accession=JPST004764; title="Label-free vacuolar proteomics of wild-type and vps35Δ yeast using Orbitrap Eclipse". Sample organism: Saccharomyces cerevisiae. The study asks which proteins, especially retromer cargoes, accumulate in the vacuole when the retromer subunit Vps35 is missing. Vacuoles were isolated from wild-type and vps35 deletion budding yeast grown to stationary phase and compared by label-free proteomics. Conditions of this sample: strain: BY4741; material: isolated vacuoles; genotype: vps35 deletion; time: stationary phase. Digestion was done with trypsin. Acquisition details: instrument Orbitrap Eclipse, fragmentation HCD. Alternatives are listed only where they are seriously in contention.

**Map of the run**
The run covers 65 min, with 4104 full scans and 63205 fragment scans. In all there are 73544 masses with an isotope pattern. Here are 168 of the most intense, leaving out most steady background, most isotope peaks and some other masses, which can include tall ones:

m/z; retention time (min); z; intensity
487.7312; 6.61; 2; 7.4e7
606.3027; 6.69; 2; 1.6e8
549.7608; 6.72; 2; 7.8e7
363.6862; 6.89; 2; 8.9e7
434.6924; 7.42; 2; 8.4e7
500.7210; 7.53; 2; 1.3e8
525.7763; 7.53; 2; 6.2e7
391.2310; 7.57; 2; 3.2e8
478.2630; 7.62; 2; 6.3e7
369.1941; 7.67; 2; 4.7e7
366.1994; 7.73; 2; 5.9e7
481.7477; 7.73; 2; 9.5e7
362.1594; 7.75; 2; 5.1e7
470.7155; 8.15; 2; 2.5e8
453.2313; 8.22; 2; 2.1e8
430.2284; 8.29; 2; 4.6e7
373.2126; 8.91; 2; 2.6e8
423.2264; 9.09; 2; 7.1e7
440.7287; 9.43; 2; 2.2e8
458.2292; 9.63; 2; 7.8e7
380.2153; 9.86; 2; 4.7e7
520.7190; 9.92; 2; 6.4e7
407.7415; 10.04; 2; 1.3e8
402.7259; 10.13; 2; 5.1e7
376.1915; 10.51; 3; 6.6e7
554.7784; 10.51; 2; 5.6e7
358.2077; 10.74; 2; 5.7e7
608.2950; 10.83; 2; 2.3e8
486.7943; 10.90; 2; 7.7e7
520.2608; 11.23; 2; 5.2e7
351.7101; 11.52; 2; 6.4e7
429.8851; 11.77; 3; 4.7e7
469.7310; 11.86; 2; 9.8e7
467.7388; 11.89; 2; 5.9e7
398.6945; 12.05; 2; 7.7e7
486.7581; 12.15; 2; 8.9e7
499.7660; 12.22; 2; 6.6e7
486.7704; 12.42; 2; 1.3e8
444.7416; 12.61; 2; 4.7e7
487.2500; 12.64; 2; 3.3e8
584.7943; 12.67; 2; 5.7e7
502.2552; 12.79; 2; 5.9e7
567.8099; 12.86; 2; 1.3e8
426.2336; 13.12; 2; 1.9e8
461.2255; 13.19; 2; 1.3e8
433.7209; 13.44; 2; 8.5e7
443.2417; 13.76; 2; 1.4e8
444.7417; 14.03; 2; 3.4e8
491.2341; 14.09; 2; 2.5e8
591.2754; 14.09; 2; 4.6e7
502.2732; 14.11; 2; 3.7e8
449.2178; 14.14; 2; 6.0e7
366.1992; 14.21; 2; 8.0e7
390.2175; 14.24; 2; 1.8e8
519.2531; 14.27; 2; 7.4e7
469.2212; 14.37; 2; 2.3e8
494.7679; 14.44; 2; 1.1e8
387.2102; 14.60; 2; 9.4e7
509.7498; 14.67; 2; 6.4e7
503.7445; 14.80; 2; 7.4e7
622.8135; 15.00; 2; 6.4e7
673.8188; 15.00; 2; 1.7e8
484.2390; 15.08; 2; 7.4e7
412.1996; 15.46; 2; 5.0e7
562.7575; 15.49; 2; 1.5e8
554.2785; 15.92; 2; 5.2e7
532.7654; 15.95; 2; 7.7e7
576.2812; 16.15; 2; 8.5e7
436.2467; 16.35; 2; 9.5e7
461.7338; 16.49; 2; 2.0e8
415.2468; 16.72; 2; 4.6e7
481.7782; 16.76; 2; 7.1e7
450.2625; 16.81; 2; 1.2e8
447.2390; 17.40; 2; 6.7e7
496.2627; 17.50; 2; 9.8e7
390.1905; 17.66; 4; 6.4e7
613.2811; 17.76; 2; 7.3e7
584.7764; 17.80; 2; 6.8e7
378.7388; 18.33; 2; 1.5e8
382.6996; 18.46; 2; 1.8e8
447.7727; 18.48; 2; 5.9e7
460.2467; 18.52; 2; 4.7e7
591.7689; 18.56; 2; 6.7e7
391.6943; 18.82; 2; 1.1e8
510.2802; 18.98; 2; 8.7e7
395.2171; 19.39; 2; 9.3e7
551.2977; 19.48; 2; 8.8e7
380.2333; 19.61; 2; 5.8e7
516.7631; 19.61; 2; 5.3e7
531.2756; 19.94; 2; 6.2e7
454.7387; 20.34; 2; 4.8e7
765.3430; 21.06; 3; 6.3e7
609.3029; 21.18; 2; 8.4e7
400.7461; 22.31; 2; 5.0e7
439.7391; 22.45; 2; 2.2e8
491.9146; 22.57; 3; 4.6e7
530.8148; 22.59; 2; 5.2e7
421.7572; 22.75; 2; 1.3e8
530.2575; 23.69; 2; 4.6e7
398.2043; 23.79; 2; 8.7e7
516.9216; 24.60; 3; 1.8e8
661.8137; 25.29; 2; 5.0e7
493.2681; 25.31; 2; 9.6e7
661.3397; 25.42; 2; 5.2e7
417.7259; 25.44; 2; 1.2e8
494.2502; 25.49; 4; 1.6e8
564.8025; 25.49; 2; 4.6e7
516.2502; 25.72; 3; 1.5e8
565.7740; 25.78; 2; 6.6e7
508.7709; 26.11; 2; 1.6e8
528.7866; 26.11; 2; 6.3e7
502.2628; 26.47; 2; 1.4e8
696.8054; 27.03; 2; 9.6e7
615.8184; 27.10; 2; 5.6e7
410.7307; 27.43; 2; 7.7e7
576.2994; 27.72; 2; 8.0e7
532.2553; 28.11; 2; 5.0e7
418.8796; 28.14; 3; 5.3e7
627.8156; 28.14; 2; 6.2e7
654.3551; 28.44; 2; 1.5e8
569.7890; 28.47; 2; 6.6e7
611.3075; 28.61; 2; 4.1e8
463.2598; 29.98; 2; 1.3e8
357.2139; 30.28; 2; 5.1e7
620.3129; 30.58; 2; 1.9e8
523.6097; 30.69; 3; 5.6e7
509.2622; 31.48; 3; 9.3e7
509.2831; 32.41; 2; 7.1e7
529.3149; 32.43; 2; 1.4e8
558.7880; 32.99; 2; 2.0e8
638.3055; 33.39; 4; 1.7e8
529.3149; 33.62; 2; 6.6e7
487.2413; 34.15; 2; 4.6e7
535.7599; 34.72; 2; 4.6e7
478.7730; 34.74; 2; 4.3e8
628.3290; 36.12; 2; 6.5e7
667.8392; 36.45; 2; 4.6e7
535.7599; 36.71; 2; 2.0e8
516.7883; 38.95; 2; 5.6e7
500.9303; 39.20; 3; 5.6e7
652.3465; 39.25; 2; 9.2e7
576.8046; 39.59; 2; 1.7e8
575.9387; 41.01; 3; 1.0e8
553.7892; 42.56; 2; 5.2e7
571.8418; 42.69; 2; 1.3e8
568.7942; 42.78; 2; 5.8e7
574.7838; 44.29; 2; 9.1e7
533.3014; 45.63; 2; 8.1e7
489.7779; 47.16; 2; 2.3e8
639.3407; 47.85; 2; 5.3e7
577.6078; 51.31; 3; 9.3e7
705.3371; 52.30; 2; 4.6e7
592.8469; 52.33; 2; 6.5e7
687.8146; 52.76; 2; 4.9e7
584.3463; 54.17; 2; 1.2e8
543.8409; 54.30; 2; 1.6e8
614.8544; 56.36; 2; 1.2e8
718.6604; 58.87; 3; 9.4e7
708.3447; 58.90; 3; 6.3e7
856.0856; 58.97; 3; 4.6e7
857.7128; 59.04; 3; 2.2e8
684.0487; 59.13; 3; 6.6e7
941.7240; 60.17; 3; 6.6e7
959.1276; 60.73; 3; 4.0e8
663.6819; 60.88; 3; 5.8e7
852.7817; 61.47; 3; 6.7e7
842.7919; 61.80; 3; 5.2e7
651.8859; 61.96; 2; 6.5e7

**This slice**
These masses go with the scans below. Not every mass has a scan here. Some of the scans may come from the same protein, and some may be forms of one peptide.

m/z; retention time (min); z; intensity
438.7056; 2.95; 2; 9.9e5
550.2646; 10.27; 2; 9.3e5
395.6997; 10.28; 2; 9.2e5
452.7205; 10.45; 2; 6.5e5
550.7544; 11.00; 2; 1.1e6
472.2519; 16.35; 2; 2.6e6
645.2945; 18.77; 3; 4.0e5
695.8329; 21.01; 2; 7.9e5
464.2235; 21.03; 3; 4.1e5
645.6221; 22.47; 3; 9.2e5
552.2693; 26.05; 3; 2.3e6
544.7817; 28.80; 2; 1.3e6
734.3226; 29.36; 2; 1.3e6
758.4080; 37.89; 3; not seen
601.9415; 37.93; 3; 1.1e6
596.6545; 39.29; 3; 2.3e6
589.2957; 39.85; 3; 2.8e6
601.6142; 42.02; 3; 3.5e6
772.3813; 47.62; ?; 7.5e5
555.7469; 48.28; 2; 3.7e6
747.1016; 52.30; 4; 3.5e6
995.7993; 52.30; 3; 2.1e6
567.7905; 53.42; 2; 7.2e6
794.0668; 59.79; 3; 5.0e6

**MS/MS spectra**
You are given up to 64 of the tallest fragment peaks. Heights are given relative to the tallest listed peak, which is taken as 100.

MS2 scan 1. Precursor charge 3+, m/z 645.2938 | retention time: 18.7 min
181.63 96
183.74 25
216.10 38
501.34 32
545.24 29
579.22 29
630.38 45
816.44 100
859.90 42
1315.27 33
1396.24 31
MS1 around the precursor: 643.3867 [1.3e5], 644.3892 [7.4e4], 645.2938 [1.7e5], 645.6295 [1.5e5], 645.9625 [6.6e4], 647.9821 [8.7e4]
Best hit: TNGTRDDNDEGEELQLK (0.90)
Source protein: Nucleoside transporter FUN26 (FUN26, P31381)
Peak identities: 216.10 is b2 | 501.34 is y4 | 579.22 is b11-H2O++ | 630.38 is y5 | 816.44 is y7 | 859.90 is y15++

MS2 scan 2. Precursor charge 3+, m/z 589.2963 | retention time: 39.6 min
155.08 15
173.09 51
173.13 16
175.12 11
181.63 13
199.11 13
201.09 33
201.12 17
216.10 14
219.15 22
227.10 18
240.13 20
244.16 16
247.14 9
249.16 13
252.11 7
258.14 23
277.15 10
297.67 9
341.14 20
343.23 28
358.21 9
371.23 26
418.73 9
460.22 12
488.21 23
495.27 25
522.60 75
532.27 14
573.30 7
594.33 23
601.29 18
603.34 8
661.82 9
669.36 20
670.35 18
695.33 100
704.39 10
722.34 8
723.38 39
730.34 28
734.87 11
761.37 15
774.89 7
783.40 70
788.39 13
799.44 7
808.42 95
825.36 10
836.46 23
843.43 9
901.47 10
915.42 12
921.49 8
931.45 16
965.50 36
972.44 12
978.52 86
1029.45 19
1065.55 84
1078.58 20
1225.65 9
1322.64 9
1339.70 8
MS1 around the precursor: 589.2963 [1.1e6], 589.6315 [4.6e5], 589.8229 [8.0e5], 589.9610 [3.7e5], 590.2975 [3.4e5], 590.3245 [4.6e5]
Best hit: AEPENFLEIEVHNPK (0.99)
Source protein: Sorting nexin-3 (SNX3, Q08826)
Peak identities: 173.09 is a2 | 201.09 is b2 | 244.16 is y2 | 297.67 is y5++ | 341.14 is internal PEN | 358.21 is y3 | 418.73 is y7++ | 488.21 is internal PENF | 495.27 is y4 | 522.60 is y13+++ | 594.33 is y5 | 601.29 is internal PENFL | 670.35 is y11++ | 723.38 is y6 | 730.34 is internal PENFLE | 734.87 is y12++ | 774.89 is y13-NH3++ | 783.40 is y13++ | 836.46 is y7 | 965.50 is y8 | 1078.58 is y9 | 1225.65 is y10 | 1339.70 is y11

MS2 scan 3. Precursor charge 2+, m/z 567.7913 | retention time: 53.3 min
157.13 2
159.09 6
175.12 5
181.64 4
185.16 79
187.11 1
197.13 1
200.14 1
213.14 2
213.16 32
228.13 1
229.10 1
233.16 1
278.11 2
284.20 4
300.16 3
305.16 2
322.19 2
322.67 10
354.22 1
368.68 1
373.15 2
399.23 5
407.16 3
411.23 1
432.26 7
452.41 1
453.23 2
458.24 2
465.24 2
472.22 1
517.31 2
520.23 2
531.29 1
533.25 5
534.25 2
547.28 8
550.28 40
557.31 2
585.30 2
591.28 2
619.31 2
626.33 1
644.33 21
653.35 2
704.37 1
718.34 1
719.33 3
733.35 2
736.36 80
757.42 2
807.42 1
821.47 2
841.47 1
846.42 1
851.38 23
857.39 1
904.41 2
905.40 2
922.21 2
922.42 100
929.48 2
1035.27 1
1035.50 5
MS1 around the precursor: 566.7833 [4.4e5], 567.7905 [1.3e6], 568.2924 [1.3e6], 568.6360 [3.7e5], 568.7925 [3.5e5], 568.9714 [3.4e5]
Best hit: VIADWPMFR (0.99)
Source protein: Nucleoside transporter FUN26 (FUN26, P31381)
Peak identities: 159.09 is imm W | 175.12 is y1 | 185.16 is a2 | 213.16 is b2 | 229.10 is internal PM | 284.20 is b3 | 300.16 is internal IAD | 305.16 is y2-NH3 | 322.19 is y2 | 368.68 is y5++ | 373.15 is internal ADW | 399.23 is b4 | 453.23 is y3 | 533.25 is y4-NH3 | 550.28 is y4 | 585.30 is b5 | 719.33 is y5-NH3 | 736.36 is y5 | 851.38 is y6 | 904.41 is y7-H2O | 905.40 is y7-NH3 | 922.42 is y7 | 1035.50 is y8

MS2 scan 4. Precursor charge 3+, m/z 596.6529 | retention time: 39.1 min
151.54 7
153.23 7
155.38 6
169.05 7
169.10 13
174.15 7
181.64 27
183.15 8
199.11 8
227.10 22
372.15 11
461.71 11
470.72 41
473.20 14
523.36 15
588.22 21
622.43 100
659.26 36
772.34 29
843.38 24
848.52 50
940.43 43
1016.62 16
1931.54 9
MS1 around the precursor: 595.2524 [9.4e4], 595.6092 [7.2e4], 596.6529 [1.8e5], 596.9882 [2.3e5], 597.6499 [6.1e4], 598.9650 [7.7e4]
Best hit: KPILAVPEPALADTHSE (0.99)
Source protein: Nucleoside transporter FUN26 (FUN26, P31381)
Peak identities: 169.10 is internal PA | 199.11 is internal PE-CO | 227.10 is internal PE | 372.15 is y3 | 461.71 is y9-H2O++ | 470.72 is y9++ | 473.20 is y4 | 523.36 is b5 | 588.22 is y5 | 622.43 is b6 | 659.26 is y6 | 772.34 is y7 | 843.38 is y8 | 848.52 is b8 | 940.43 is y9 | 1016.62 is b10

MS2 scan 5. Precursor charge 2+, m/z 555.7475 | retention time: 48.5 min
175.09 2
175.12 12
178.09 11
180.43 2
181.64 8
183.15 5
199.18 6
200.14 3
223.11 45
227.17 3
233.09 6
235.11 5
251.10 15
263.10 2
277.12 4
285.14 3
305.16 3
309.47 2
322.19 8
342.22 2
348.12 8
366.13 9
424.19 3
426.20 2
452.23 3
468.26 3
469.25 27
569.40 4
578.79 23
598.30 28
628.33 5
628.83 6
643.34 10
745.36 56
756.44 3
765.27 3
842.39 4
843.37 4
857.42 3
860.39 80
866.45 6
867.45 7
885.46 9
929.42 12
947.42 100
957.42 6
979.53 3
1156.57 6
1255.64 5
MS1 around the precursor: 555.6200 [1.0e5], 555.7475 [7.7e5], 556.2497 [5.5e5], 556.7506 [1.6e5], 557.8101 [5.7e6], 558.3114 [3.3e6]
Best hit: YSDFEFFR (0.99)
Source protein: Sorting nexin-3 (SNX3, Q08826)
Peak identities: 175.12 is y1 | 223.11 is a2 | 233.09 is b2-H2O | 235.11 is internal DF-CO | 251.10 is b2 | 263.10 is internal DF | 277.12 is internal FE | 305.16 is y2-NH3 | 322.19 is y2 | 348.12 is b3-H2O | 366.13 is b3 | 424.19 is internal FEF | 452.23 is y3-NH3 | 469.25 is y3 | 598.30 is y4 | 745.36 is y5 | 843.37 is y6-NH3 | 860.39 is y6 | 929.42 is y7-H2O | 947.42 is y7

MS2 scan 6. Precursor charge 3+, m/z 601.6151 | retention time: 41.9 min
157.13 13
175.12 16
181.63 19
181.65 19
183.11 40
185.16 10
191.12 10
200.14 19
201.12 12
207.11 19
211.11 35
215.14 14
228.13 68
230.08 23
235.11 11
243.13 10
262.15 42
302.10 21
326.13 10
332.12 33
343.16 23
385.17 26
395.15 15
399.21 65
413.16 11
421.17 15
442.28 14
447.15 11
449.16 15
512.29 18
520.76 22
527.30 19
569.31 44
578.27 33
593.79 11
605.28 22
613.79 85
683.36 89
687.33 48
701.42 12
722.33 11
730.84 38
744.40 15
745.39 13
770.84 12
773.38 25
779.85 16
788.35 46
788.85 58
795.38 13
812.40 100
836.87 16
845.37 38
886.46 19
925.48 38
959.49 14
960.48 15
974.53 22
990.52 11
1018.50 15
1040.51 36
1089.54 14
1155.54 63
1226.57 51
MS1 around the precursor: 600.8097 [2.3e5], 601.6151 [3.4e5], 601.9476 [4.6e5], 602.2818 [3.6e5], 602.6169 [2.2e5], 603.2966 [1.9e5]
Best hit: LNDSFADDLENGLHSR (0.99)
Source protein: UPF0357 protein YCL012C (YCL012C, Q8J0M4)
Peak identities: 175.12 is y1 | 200.14 is a2 | 207.11 is internal SF-CO | 211.11 is b2-NH3 | 215.14 is internal LE-CO | 228.13 is b2 | 230.08 is internal ND | 235.11 is internal SF | 243.13 is internal LE | 262.15 is y2 | 302.10 is internal ADD | 326.13 is b3-NH3 | 343.16 is b3 | 399.21 is y3 | 413.16 is b4-NH3 | 421.17 is internal DSFA | 449.16 is internal FADD | 512.29 is y4 | 520.76 is y9++ | 569.31 is y5 | 578.27 is y10++ | 613.79 is y11++ | 683.36 is y6 | 687.33 is y12++ | 722.33 is y13-NH3++ | 730.84 is y13++ | 788.35 is y14++ | 788.85 is y14++ isotope | 812.40 is y7 | 836.87 is y15-NH3++ | 845.37 is y15++ | 925.48 is y8 | 1040.51 is y9 | 1155.54 is y10 | 1226.57 is y11

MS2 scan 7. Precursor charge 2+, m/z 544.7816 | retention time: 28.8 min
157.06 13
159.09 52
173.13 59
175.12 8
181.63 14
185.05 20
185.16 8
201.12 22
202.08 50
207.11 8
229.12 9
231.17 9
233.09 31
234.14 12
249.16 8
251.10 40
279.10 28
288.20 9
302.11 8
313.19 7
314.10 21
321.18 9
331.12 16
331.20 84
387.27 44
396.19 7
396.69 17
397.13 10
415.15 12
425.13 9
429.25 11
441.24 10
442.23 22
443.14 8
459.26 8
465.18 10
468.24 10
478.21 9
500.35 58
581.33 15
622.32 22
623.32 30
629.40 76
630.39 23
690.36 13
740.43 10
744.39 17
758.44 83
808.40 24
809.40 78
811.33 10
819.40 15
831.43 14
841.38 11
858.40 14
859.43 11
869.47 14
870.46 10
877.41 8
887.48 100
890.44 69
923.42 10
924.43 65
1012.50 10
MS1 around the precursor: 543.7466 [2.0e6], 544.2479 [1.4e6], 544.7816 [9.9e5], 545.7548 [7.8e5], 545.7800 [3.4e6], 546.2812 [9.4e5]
Best hit: SNEEEIRIV (0.99)
Source protein: Nucleoside transporter FUN26 (FUN26, P31381)
Peak identities: 185.05 is b2-NH3 | 202.08 is b2 | 231.17 is y2 | 314.10 is b3-NH3 | 331.12 is b3 | 387.27 is y3 | 443.14 is b4-NH3 | 500.35 is y4 | 629.40 is y5 | 740.43 is y6-H2O | 758.44 is y6 | 858.40 is b7 | 869.47 is y7-H2O | 870.46 is y7-NH3 | 887.48 is y7

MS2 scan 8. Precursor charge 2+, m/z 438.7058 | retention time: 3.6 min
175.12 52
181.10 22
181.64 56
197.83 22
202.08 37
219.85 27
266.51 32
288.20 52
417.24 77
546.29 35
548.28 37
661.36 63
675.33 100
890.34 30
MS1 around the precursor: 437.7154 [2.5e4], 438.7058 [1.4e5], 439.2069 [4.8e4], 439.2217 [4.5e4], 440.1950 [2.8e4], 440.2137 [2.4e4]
Compared with scan 7, this peptide measures about 212.15 Da lighter. The peaks in common include that scan's b2. Shifted by that mass: scan 7's y3 to 175.12 (y1 here), y4 to 288.20 (y2 here), y5 to 417.24 (y3 here), y6 to 546.29 (y4 here), y7 to 675.33 (y5 here).
Best hit: SNEEEIR (0.99)
Source protein: Nucleoside transporter FUN26 (FUN26, P31381)
Peak identities: 175.12 is y1 | 202.08 is b2 | 288.20 is y2 | 417.24 is y3 | 546.29 is y4 | 675.33 is y5

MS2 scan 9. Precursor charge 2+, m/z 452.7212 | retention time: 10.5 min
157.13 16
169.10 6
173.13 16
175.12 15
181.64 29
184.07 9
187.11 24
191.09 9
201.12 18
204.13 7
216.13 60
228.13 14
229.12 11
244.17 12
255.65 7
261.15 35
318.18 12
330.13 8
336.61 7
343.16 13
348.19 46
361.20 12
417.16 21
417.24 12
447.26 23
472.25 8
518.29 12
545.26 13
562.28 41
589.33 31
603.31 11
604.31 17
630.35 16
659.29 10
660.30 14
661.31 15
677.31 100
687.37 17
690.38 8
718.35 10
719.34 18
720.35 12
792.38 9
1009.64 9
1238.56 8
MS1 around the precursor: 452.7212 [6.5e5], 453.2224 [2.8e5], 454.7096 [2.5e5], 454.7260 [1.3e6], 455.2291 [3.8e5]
Best hit: GGLDDVSKN (0.99)
Source protein: UPF0357 protein YCL012C (YCL012C, Q8J0M4)
Peak identities: 228.13 is b3 | 261.15 is y2 | 330.13 is internal DDV | 343.16 is b4 | 348.19 is y3 | 417.16 is internal DDVS | 447.26 is y4 | 545.26 is y5-NH3 | 562.28 is y5 | 659.29 is y6-H2O | 677.31 is y6

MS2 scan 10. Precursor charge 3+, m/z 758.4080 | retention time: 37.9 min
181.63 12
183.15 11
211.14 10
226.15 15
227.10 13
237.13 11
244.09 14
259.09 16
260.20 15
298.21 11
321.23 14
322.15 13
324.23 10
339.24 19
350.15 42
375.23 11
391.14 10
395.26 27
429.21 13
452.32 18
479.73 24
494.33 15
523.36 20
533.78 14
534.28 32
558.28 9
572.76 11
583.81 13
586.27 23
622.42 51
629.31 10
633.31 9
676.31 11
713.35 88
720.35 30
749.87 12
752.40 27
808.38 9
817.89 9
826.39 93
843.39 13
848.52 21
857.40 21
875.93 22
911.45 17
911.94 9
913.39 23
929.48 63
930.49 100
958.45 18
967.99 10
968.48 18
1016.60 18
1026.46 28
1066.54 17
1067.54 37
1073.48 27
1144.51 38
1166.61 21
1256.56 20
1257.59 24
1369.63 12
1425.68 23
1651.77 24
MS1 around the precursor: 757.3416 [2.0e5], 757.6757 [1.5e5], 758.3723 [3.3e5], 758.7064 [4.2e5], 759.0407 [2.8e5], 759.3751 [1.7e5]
Against scan 4, this peptide measures about 485.27 Da heavier. Shared peaks include that scan's b5, b6, b8 and b10. Shifted by that mass: scan 4's y3 to 857.40 (y7 here), y4 to 958.45 (y8 here), y5 to 1073.48 (y9 here), y6 to 1144.51 (y10 here), y7 to 1257.59 (y11 here).
Best hit: KPILAVPEPALADTHSEEISR (0.99)
Source protein: Nucleoside transporter FUN26 (FUN26, P31381)
Peak identities: 183.15 is internal PI-CO | 211.14 is internal PI | 226.15 is b2 | 227.10 is internal PE | 259.09 is internal EE | 298.21 is internal ILA | 321.23 is b3-H2O | 324.23 is internal PIL | 339.24 is b3 | 375.23 is y3 | 395.26 is internal PILA | 429.21 is y7++ | 452.32 is b4 | 479.73 is y8++ | 494.33 is internal PILAV | 523.36 is b5 | 572.76 is y10++ | 622.42 is b6 | 629.31 is y11++ | 633.31 is y5 | 713.35 is y13++ | 720.35 is y6 | 752.40 is precursor-H2O+++ | 826.39 is y15++ | 848.52 is b8 | 857.40 is y7 | 875.93 is y16++ | 911.45 is y17++ | 958.45 is y8 | 967.99 is y18++ | 968.48 is y18++ isotope | 1016.60 is b10 | 1073.48 is y9 | 1144.51 is y10 | 1257.59 is y11 | 1425.68 is y13 | 1651.77 is y15

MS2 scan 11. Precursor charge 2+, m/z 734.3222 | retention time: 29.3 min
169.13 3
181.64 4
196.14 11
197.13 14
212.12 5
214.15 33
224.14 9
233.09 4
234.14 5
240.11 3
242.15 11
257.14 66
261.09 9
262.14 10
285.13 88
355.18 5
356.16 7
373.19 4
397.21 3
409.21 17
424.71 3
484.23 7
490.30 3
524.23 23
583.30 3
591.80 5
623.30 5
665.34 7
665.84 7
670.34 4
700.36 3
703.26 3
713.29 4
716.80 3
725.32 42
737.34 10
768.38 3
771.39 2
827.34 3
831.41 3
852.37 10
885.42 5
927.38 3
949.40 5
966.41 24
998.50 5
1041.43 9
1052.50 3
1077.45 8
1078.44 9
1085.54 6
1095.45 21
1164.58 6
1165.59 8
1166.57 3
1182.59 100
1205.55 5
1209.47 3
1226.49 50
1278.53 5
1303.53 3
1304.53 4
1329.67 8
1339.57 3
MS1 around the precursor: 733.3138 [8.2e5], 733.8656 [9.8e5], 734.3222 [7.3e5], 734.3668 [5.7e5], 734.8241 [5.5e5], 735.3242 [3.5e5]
Best hit: QIMENDNVDFDK (0.99)
Source protein: UPF0357 protein YCL012C (YCL012C, Q8J0M4)
Peak identities: 214.15 is a2 | 224.14 is b2-H2O | 233.09 is internal ME-CO | 242.15 is b2 | 261.09 is internal ME | 262.14 is y2 | 355.18 is b3-H2O | 356.16 is b3-NH3 | 373.19 is b3 | 409.21 is y3 | 524.23 is y4 | 623.30 is y5 | 713.29 is b6-H2O | 725.32 is precursor-H2O++ | 737.34 is y6 | 827.34 is b7-H2O | 852.37 is y7 | 927.38 is b8-NH3 | 966.41 is y8 | 1041.43 is b9-H2O | 1077.45 is y9-H2O | 1095.45 is y9 | 1209.47 is y10-NH3 | 1226.49 is y10 | 1339.57 is y11

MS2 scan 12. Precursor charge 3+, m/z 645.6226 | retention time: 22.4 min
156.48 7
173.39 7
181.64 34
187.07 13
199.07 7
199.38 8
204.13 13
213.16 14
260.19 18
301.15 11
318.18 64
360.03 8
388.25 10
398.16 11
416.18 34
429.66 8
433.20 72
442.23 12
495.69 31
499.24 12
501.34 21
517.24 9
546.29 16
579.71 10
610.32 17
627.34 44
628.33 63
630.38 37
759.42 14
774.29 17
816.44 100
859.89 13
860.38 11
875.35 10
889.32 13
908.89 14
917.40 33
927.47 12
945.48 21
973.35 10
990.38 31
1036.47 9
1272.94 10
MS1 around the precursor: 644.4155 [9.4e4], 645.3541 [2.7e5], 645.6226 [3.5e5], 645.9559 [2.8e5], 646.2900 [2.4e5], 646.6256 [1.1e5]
Relative to scan 1, this peptide measures about 0.99 Da heavier. Shared peaks include that scan's y4, y5, y7 and y15++.
Best hit: TN[+0.9840]GTRDDNDEGEELQLK (0.90) / TNGTRDDN[+0.9840]DEGEELQLK (0.05)
Localization is not certain.
Source protein: Nucleoside transporter FUN26 (FUN26, P31381)
Peak identities, taking the likeliest candidate: 187.07 is internal EG | 199.07 is b2-H2O | 260.19 is y2 | 388.25 is y3 | 429.66 is b8-NH3++ | 495.69 is b9++ | 501.34 is y4 | 579.71 is b11-H2O++ | 630.38 is y5 | 759.42 is y6 | 774.29 is b14++ | 816.44 is y7 | 859.89 is y15++ | 875.35 is b8 | 908.89 is y16-NH3++ | 917.40 is y16++ | 927.47 is y8-H2O | 945.48 is y8 | 973.35 is b9-NH3 | 990.38 is b9

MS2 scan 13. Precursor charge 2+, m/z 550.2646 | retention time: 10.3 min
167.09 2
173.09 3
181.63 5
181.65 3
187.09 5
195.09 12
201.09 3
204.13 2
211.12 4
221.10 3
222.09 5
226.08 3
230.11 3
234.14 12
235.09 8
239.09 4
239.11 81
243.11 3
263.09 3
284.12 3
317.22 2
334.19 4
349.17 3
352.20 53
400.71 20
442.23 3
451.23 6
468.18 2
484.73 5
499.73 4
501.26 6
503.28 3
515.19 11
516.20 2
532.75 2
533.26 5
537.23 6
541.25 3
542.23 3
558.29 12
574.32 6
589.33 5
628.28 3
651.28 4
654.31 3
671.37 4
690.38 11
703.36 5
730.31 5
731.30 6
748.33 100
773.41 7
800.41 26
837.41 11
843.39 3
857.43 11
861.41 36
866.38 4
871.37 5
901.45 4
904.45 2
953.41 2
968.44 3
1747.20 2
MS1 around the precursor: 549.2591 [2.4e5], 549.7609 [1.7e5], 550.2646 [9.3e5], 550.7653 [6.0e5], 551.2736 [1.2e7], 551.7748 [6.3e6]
Best hit: THIPNGMDSK (0.99)
Source protein: Sorting nexin-3 (SNX3, Q08826)
Peak identities: 211.12 is a2 | 221.10 is b2-H2O | 234.14 is y2 | 239.11 is b2 | 334.19 is b3-H2O | 349.17 is y3 | 352.20 is b3 | 515.19 is internal PNGMD | 537.23 is y5 | 541.25 is precursor-H2O++ | 651.28 is y6 | 730.31 is y7-H2O | 731.30 is y7-NH3 | 748.33 is y7 | 843.39 is y8-H2O | 861.41 is y8 | 866.38 is b8 | 953.41 is b9
Likely also present: MMM[+15.9949]TSGQAVK (2+, m/z 550.25): 263.09 is b2 | 317.22 is y3 | 589.33 is y6 | 690.38 is y7 | 837.41 is y8

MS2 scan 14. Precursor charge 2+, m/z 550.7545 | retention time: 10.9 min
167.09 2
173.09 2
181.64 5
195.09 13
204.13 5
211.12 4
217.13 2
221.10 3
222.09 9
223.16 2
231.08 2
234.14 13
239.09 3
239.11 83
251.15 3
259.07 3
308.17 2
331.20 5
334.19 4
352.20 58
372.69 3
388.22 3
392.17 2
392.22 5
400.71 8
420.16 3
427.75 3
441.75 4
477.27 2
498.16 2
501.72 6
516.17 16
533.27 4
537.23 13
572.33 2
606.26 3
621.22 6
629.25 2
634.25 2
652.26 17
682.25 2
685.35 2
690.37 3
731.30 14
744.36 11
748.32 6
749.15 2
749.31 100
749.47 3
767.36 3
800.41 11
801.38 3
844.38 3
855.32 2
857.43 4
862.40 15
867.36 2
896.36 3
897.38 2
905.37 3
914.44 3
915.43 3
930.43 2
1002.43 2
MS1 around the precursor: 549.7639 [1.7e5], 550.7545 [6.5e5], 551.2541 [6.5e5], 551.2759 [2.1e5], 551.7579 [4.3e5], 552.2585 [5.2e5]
Compared with scan 13, the neutral mass is about 0.98 Da heavier. The peaks in common include that scan's b2, b3, y2 and y5. Moved by the same mass: that scan's b8 to 867.36, y6 to 652.26, y7 to 749.31, y8 to 862.40.
Best hit: THIPN[+0.9840]GMDSK (0.99)
Source protein: Sorting nexin-3 (SNX3, Q08826)
Peak identities: 211.12 is a2 | 221.10 is b2-H2O | 223.16 is internal HI-CO | 234.14 is y2 | 239.11 is b2 | 251.15 is internal HI | 334.19 is b3-H2O | 352.20 is b3 | 516.17 is internal PN[+0.9840]GMD | 537.23 is y5 | 634.25 is y6-H2O | 652.26 is y6 | 731.30 is y7-H2O | 749.31 is y7 | 844.38 is y8-H2O | 862.40 is y8 | 867.36 is b8

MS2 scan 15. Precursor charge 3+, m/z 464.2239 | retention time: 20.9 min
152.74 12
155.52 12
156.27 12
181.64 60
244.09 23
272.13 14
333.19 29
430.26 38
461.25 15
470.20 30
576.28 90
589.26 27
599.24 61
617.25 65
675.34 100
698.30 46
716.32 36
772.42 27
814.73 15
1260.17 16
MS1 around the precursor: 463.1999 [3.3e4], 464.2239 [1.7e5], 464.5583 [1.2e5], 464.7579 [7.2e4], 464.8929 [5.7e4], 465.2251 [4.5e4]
Best hit: EDRSEVVDQWK (0.99)
Source protein: Clathrin light chain (CLC1, P17891)
Peak identities: 244.09 is internal DQ | 333.19 is y2 | 461.25 is y3 | 470.20 is b4-H2O | 576.28 is y4 | 589.26 is a5 | 599.24 is b5-H2O | 617.25 is b5 | 675.34 is y5 | 698.30 is b6-H2O | 716.32 is b6

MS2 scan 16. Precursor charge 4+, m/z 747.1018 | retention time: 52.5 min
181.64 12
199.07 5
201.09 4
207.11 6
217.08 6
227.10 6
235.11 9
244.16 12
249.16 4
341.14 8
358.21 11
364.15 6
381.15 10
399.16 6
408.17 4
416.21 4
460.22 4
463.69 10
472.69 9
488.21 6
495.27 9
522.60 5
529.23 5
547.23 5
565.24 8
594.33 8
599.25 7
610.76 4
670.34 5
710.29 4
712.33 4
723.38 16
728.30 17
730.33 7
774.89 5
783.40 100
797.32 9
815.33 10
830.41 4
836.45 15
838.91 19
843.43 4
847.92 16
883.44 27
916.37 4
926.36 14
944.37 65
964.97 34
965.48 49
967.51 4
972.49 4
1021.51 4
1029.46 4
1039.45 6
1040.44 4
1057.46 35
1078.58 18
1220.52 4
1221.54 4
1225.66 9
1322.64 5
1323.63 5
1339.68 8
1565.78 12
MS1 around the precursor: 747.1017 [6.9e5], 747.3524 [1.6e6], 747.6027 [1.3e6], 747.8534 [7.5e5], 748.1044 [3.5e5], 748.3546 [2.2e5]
Against scan 2, the neutral mass is about 1219.51 Da heavier. The peaks in common include scan 2's y6, y7, y9, y10, y11, y11++, y13++ and y13+++.
Best hit: GHGEPSYSEIYAEPENFLEIEVHNPK (0.98)
Source protein: Sorting nexin-3 (SNX3, Q08826)
Peak identities: 199.07 is internal SE-H2O | 201.09 is internal AE | 207.11 is internal YA-CO | 217.08 is internal SE | 227.10 is internal EP | 235.11 is internal YA | 244.16 is y2 | 341.14 is internal PEN | 358.21 is y3 | 364.15 is internal YAE | 381.15 is b4 | 399.16 is b8-H2O++ | 408.17 is b8++ | 463.69 is b9-H2O++ | 472.69 is b9++ | 488.21 is internal PENF | 495.27 is y4 | 522.60 is y13+++ | 529.23 is b10++ | 547.23 is b6-H2O | 565.24 is b6 | 594.33 is y5 | 610.76 is b11++ | 670.34 is y11++ | 710.29 is b7-H2O | 723.38 is y6 | 728.30 is b7 | 730.33 is internal PENFLE | 774.89 is y13-NH3++ | 783.40 is y13++ | 797.32 is b8-H2O | 815.33 is b8 | 836.45 is y7 | 838.91 is y14-H2O++ | 847.92 is y14++ | 883.44 is y15++ | 916.37 is a9 | 926.36 is b9-H2O | 944.37 is b9 | 964.97 is y16++ | 1021.51 is y17++ | 1029.46 is a10 | 1039.45 is b10-H2O | 1057.46 is b10 | 1078.58 is y9 | 1220.52 is b11 | 1225.66 is y10 | 1339.68 is y11 | 1565.78 is y13

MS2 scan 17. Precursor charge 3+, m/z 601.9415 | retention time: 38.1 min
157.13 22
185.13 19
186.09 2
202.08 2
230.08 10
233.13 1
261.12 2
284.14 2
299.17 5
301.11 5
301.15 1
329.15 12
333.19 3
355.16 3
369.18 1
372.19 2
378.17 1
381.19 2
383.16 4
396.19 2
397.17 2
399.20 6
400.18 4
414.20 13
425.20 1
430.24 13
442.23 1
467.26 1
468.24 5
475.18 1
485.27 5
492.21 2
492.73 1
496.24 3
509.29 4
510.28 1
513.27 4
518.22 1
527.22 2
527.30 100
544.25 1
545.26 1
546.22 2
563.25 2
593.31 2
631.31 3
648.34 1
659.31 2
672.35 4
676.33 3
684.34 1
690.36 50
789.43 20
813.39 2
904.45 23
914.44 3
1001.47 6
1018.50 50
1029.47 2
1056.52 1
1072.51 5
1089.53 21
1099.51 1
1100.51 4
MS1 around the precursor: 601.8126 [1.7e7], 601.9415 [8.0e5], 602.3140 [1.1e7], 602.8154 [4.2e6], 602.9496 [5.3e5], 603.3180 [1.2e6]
Best hit: LNDSFADDLEN[+0.9840]GLHSR (0.35)
Source protein: UPF0357 protein YCL012C (YCL012C, Q8J0M4), if the peptide is right
Peak identities: 381.19 is y3-H2O | 399.20 is y3 | 684.34 is y6 | 813.39 is y7

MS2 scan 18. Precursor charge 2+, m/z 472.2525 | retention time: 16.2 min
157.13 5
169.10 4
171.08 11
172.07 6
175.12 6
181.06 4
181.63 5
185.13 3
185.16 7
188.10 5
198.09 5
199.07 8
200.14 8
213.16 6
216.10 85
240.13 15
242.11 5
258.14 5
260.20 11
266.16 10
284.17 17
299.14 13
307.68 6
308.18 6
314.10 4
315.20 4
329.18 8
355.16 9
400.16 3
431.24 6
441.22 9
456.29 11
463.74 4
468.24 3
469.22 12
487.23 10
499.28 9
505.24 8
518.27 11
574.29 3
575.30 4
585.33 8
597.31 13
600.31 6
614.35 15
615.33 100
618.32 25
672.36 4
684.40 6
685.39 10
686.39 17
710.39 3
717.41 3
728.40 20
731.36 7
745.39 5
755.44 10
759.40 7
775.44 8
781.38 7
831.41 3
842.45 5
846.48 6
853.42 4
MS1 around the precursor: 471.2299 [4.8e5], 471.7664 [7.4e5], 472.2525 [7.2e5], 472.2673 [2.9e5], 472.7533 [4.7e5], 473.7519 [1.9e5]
Best hit: TNLPSFHK (0.99)
Source protein: Sorting nexin-3 (SNX3, Q08826)
Peak identities: 188.10 is a2 | 198.09 is b2-H2O | 199.07 is b2-NH3 | 216.10 is b2 | 266.16 is y2-H2O | 284.17 is y2 | 329.18 is b3 | 431.24 is y3 | 463.74 is precursor-NH3++ | 469.22 is internal PSFH | 518.27 is y4 | 597.31 is y5-H2O | 615.33 is y5 | 710.39 is y6-H2O | 728.40 is y6 | 842.45 is y7

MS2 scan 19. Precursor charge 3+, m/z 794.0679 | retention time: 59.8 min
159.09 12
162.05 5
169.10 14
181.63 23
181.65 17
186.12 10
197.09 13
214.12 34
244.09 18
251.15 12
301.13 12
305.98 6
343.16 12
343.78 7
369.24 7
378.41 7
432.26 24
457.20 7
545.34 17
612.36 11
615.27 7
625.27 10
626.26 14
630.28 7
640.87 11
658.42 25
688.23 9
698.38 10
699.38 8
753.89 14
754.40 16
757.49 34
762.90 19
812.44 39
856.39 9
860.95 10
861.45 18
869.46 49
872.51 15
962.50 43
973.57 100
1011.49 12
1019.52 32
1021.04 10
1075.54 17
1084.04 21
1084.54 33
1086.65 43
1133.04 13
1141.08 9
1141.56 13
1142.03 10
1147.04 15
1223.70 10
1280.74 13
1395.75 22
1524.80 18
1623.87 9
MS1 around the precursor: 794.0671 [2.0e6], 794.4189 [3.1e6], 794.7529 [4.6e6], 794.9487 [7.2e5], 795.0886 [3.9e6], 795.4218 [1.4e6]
Best hit: VNENWNVEDGHITDVLLGSLR (0.99)
Source protein: Nucleoside transporter FUN26 (FUN26, P31381)
Peak identities: 159.09 is imm W | 186.12 is a2 | 197.09 is b2-NH3 | 214.12 is b2 | 244.09 is internal NE | 251.15 is internal HI | 301.13 is internal NW | 343.16 is b3 | 432.26 is y4 | 457.20 is b4 | 545.34 is y5 | 612.36 is y11++ | 625.27 is b5-H2O | 626.26 is b5-NH3 | 640.87 is y12++ | 658.42 is y6 | 698.38 is y13++ | 753.89 is y14-H2O++ | 754.40 is y14-H2O++ isotope | 757.49 is y7 | 762.90 is y14++ | 812.44 is y15++ | 856.39 is b7 | 860.95 is y16-NH3++ | 861.45 is y16-NH3++ isotope | 869.46 is y16++ | 872.51 is y8 | 962.50 is y17++ | 973.57 is y9 | 1019.52 is y18++ | 1075.54 is y19-NH3++ | 1084.04 is y19++ | 1084.54 is y19++ isotope | 1086.65 is y10 | 1223.70 is y11 | 1280.74 is y12 | 1395.75 is y13 | 1524.80 is y14 | 1623.87 is y15

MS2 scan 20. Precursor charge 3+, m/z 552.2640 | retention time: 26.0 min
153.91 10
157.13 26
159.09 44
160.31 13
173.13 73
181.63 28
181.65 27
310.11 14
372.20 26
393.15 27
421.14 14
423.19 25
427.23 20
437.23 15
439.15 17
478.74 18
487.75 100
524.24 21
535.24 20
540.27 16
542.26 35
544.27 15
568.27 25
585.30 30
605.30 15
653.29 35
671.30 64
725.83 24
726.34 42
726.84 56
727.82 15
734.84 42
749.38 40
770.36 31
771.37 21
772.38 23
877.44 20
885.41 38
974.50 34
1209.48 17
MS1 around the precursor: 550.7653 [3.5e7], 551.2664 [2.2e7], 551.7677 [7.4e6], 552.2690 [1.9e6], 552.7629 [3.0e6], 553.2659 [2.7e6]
Best hit: KVNENWNVEDGHIT (0.90)
Source protein: Nucleoside transporter FUN26 (FUN26, P31381)
Peak identities: 159.09 is imm W | 310.11 is internal DGH | 423.19 is internal DGHI | 427.23 is y4 | 439.15 is internal EDGH | 524.24 is y5-H2O | 542.26 is y5 | 568.27 is b5-NH3 | 585.30 is b5 | 653.29 is y6-H2O | 671.30 is y6 | 770.36 is y7 | 771.37 is b6 | 885.41 is b7

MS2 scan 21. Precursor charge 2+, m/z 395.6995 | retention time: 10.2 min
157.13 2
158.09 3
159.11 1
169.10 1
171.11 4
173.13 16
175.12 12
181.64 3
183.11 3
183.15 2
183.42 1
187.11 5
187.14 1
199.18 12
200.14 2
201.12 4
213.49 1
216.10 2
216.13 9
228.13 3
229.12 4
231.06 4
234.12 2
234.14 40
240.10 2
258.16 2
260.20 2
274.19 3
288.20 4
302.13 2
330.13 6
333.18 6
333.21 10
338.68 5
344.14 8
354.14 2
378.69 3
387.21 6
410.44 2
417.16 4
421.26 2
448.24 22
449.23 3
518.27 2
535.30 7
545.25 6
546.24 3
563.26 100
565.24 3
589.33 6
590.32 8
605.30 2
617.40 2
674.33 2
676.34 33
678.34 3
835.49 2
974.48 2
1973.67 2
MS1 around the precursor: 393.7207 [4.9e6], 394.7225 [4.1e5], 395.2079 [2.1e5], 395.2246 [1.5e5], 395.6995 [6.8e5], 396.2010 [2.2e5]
Compared with scan 9, the neutral mass is about 114.04 Da lighter. Shared peaks include scan 9's b3. Shifted by that mass: that scan's y3 to 234.14 (y2 here), y4 to 333.21 (y3 here), y5 to 448.24 (y4 here), y6 to 563.26 (y5 here).
Best hit: GGLDDVSK (0.99)
Source protein: UPF0357 protein YCL012C (YCL012C, Q8J0M4)
Peak identities: 159.11 is internal VS-CO | 169.10 is internal VS-H2O | 171.11 is internal GL | 187.11 is internal VS | 200.14 is a3 | 201.12 is internal LD-CO | 216.13 is y2-H2O | 228.13 is b3 | 229.12 is internal LD | 231.06 is internal DD | 234.14 is y2 | 302.13 is internal DVS | 330.13 is internal DDV | 333.21 is y3 | 338.68 is y6++ | 344.14 is internal LDD | 417.16 is internal DDVS | 448.24 is y4 | 545.25 is y5-H2O | 546.24 is y5-NH3 | 563.26 is y5 | 676.34 is y6

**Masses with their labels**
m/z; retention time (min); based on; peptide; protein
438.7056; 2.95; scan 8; SNEEEIR; FUN26
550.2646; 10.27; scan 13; THIPNGMDSK; SNX3
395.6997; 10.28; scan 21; GGLDDVSK; YCL012C
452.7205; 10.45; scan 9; GGLDDVSKN; YCL012C
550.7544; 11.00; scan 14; THIPN[+0.9840]GMDSK; SNX3
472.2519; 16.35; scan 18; TNLPSFHK; SNX3
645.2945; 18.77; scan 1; TNGTRDDNDEGEELQLK; FUN26
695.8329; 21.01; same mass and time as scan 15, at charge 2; EDRSEVVDQWK; CLC1
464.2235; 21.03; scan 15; EDRSEVVDQWK; CLC1
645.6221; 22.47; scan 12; TN[+0.9840]GTRDDNDEGEELQLK (site uncertain); FUN26
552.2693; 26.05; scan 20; KVNENWNVEDGHIT; FUN26
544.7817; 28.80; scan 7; SNEEEIRIV; FUN26
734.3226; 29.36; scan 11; QIMENDNVDFDK; YCL012C
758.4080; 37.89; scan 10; KPILAVPEPALADTHSEEISR; FUN26
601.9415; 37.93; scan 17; LNDSFADDLEN[+0.9840]GLHSR (only a guess); YCL012C, if the peptide is right
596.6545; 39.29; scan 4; KPILAVPEPALADTHSE; FUN26
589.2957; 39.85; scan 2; AEPENFLEIEVHNPK; SNX3
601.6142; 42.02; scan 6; LNDSFADDLENGLHSR; YCL012C
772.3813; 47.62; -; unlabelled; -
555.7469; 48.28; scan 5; YSDFEFFR; SNX3
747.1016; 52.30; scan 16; GHGEPSYSEIYAEPENFLEIEVHNPK; SNX3
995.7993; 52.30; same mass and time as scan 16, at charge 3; GHGEPSYSEIYAEPENFLEIEVHNPK; SNX3
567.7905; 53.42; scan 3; VIADWPMFR; FUN26
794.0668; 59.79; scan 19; VNENWNVEDGHITDVLLGSLR; FUN26

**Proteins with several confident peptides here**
- Scans 1, 3, 4, 7, 8, 10, 12, 19 and 20: 8 peptides of Nucleoside transporter FUN26 (FUN26, P31381). These scans cover residues 12-32, 271-301, 315-331 and 394-402 of its 517 residues.
- Scans 2, 5, 13, 14, 16 and 18: 5 peptides of Sorting nexin-3 (SNX3, Q08826). These scans cover residues 19-54, 66-73 and 82-89 of its 162 residues.
- Scans 6, 9, 11 and 21: 4 peptides of UPF0357 protein YCL012C (YCL012C, Q8J0M4). These scans cover residues 50-65, 79-87 and 91-102 of its 134 residues. Scan 17 may belong here too.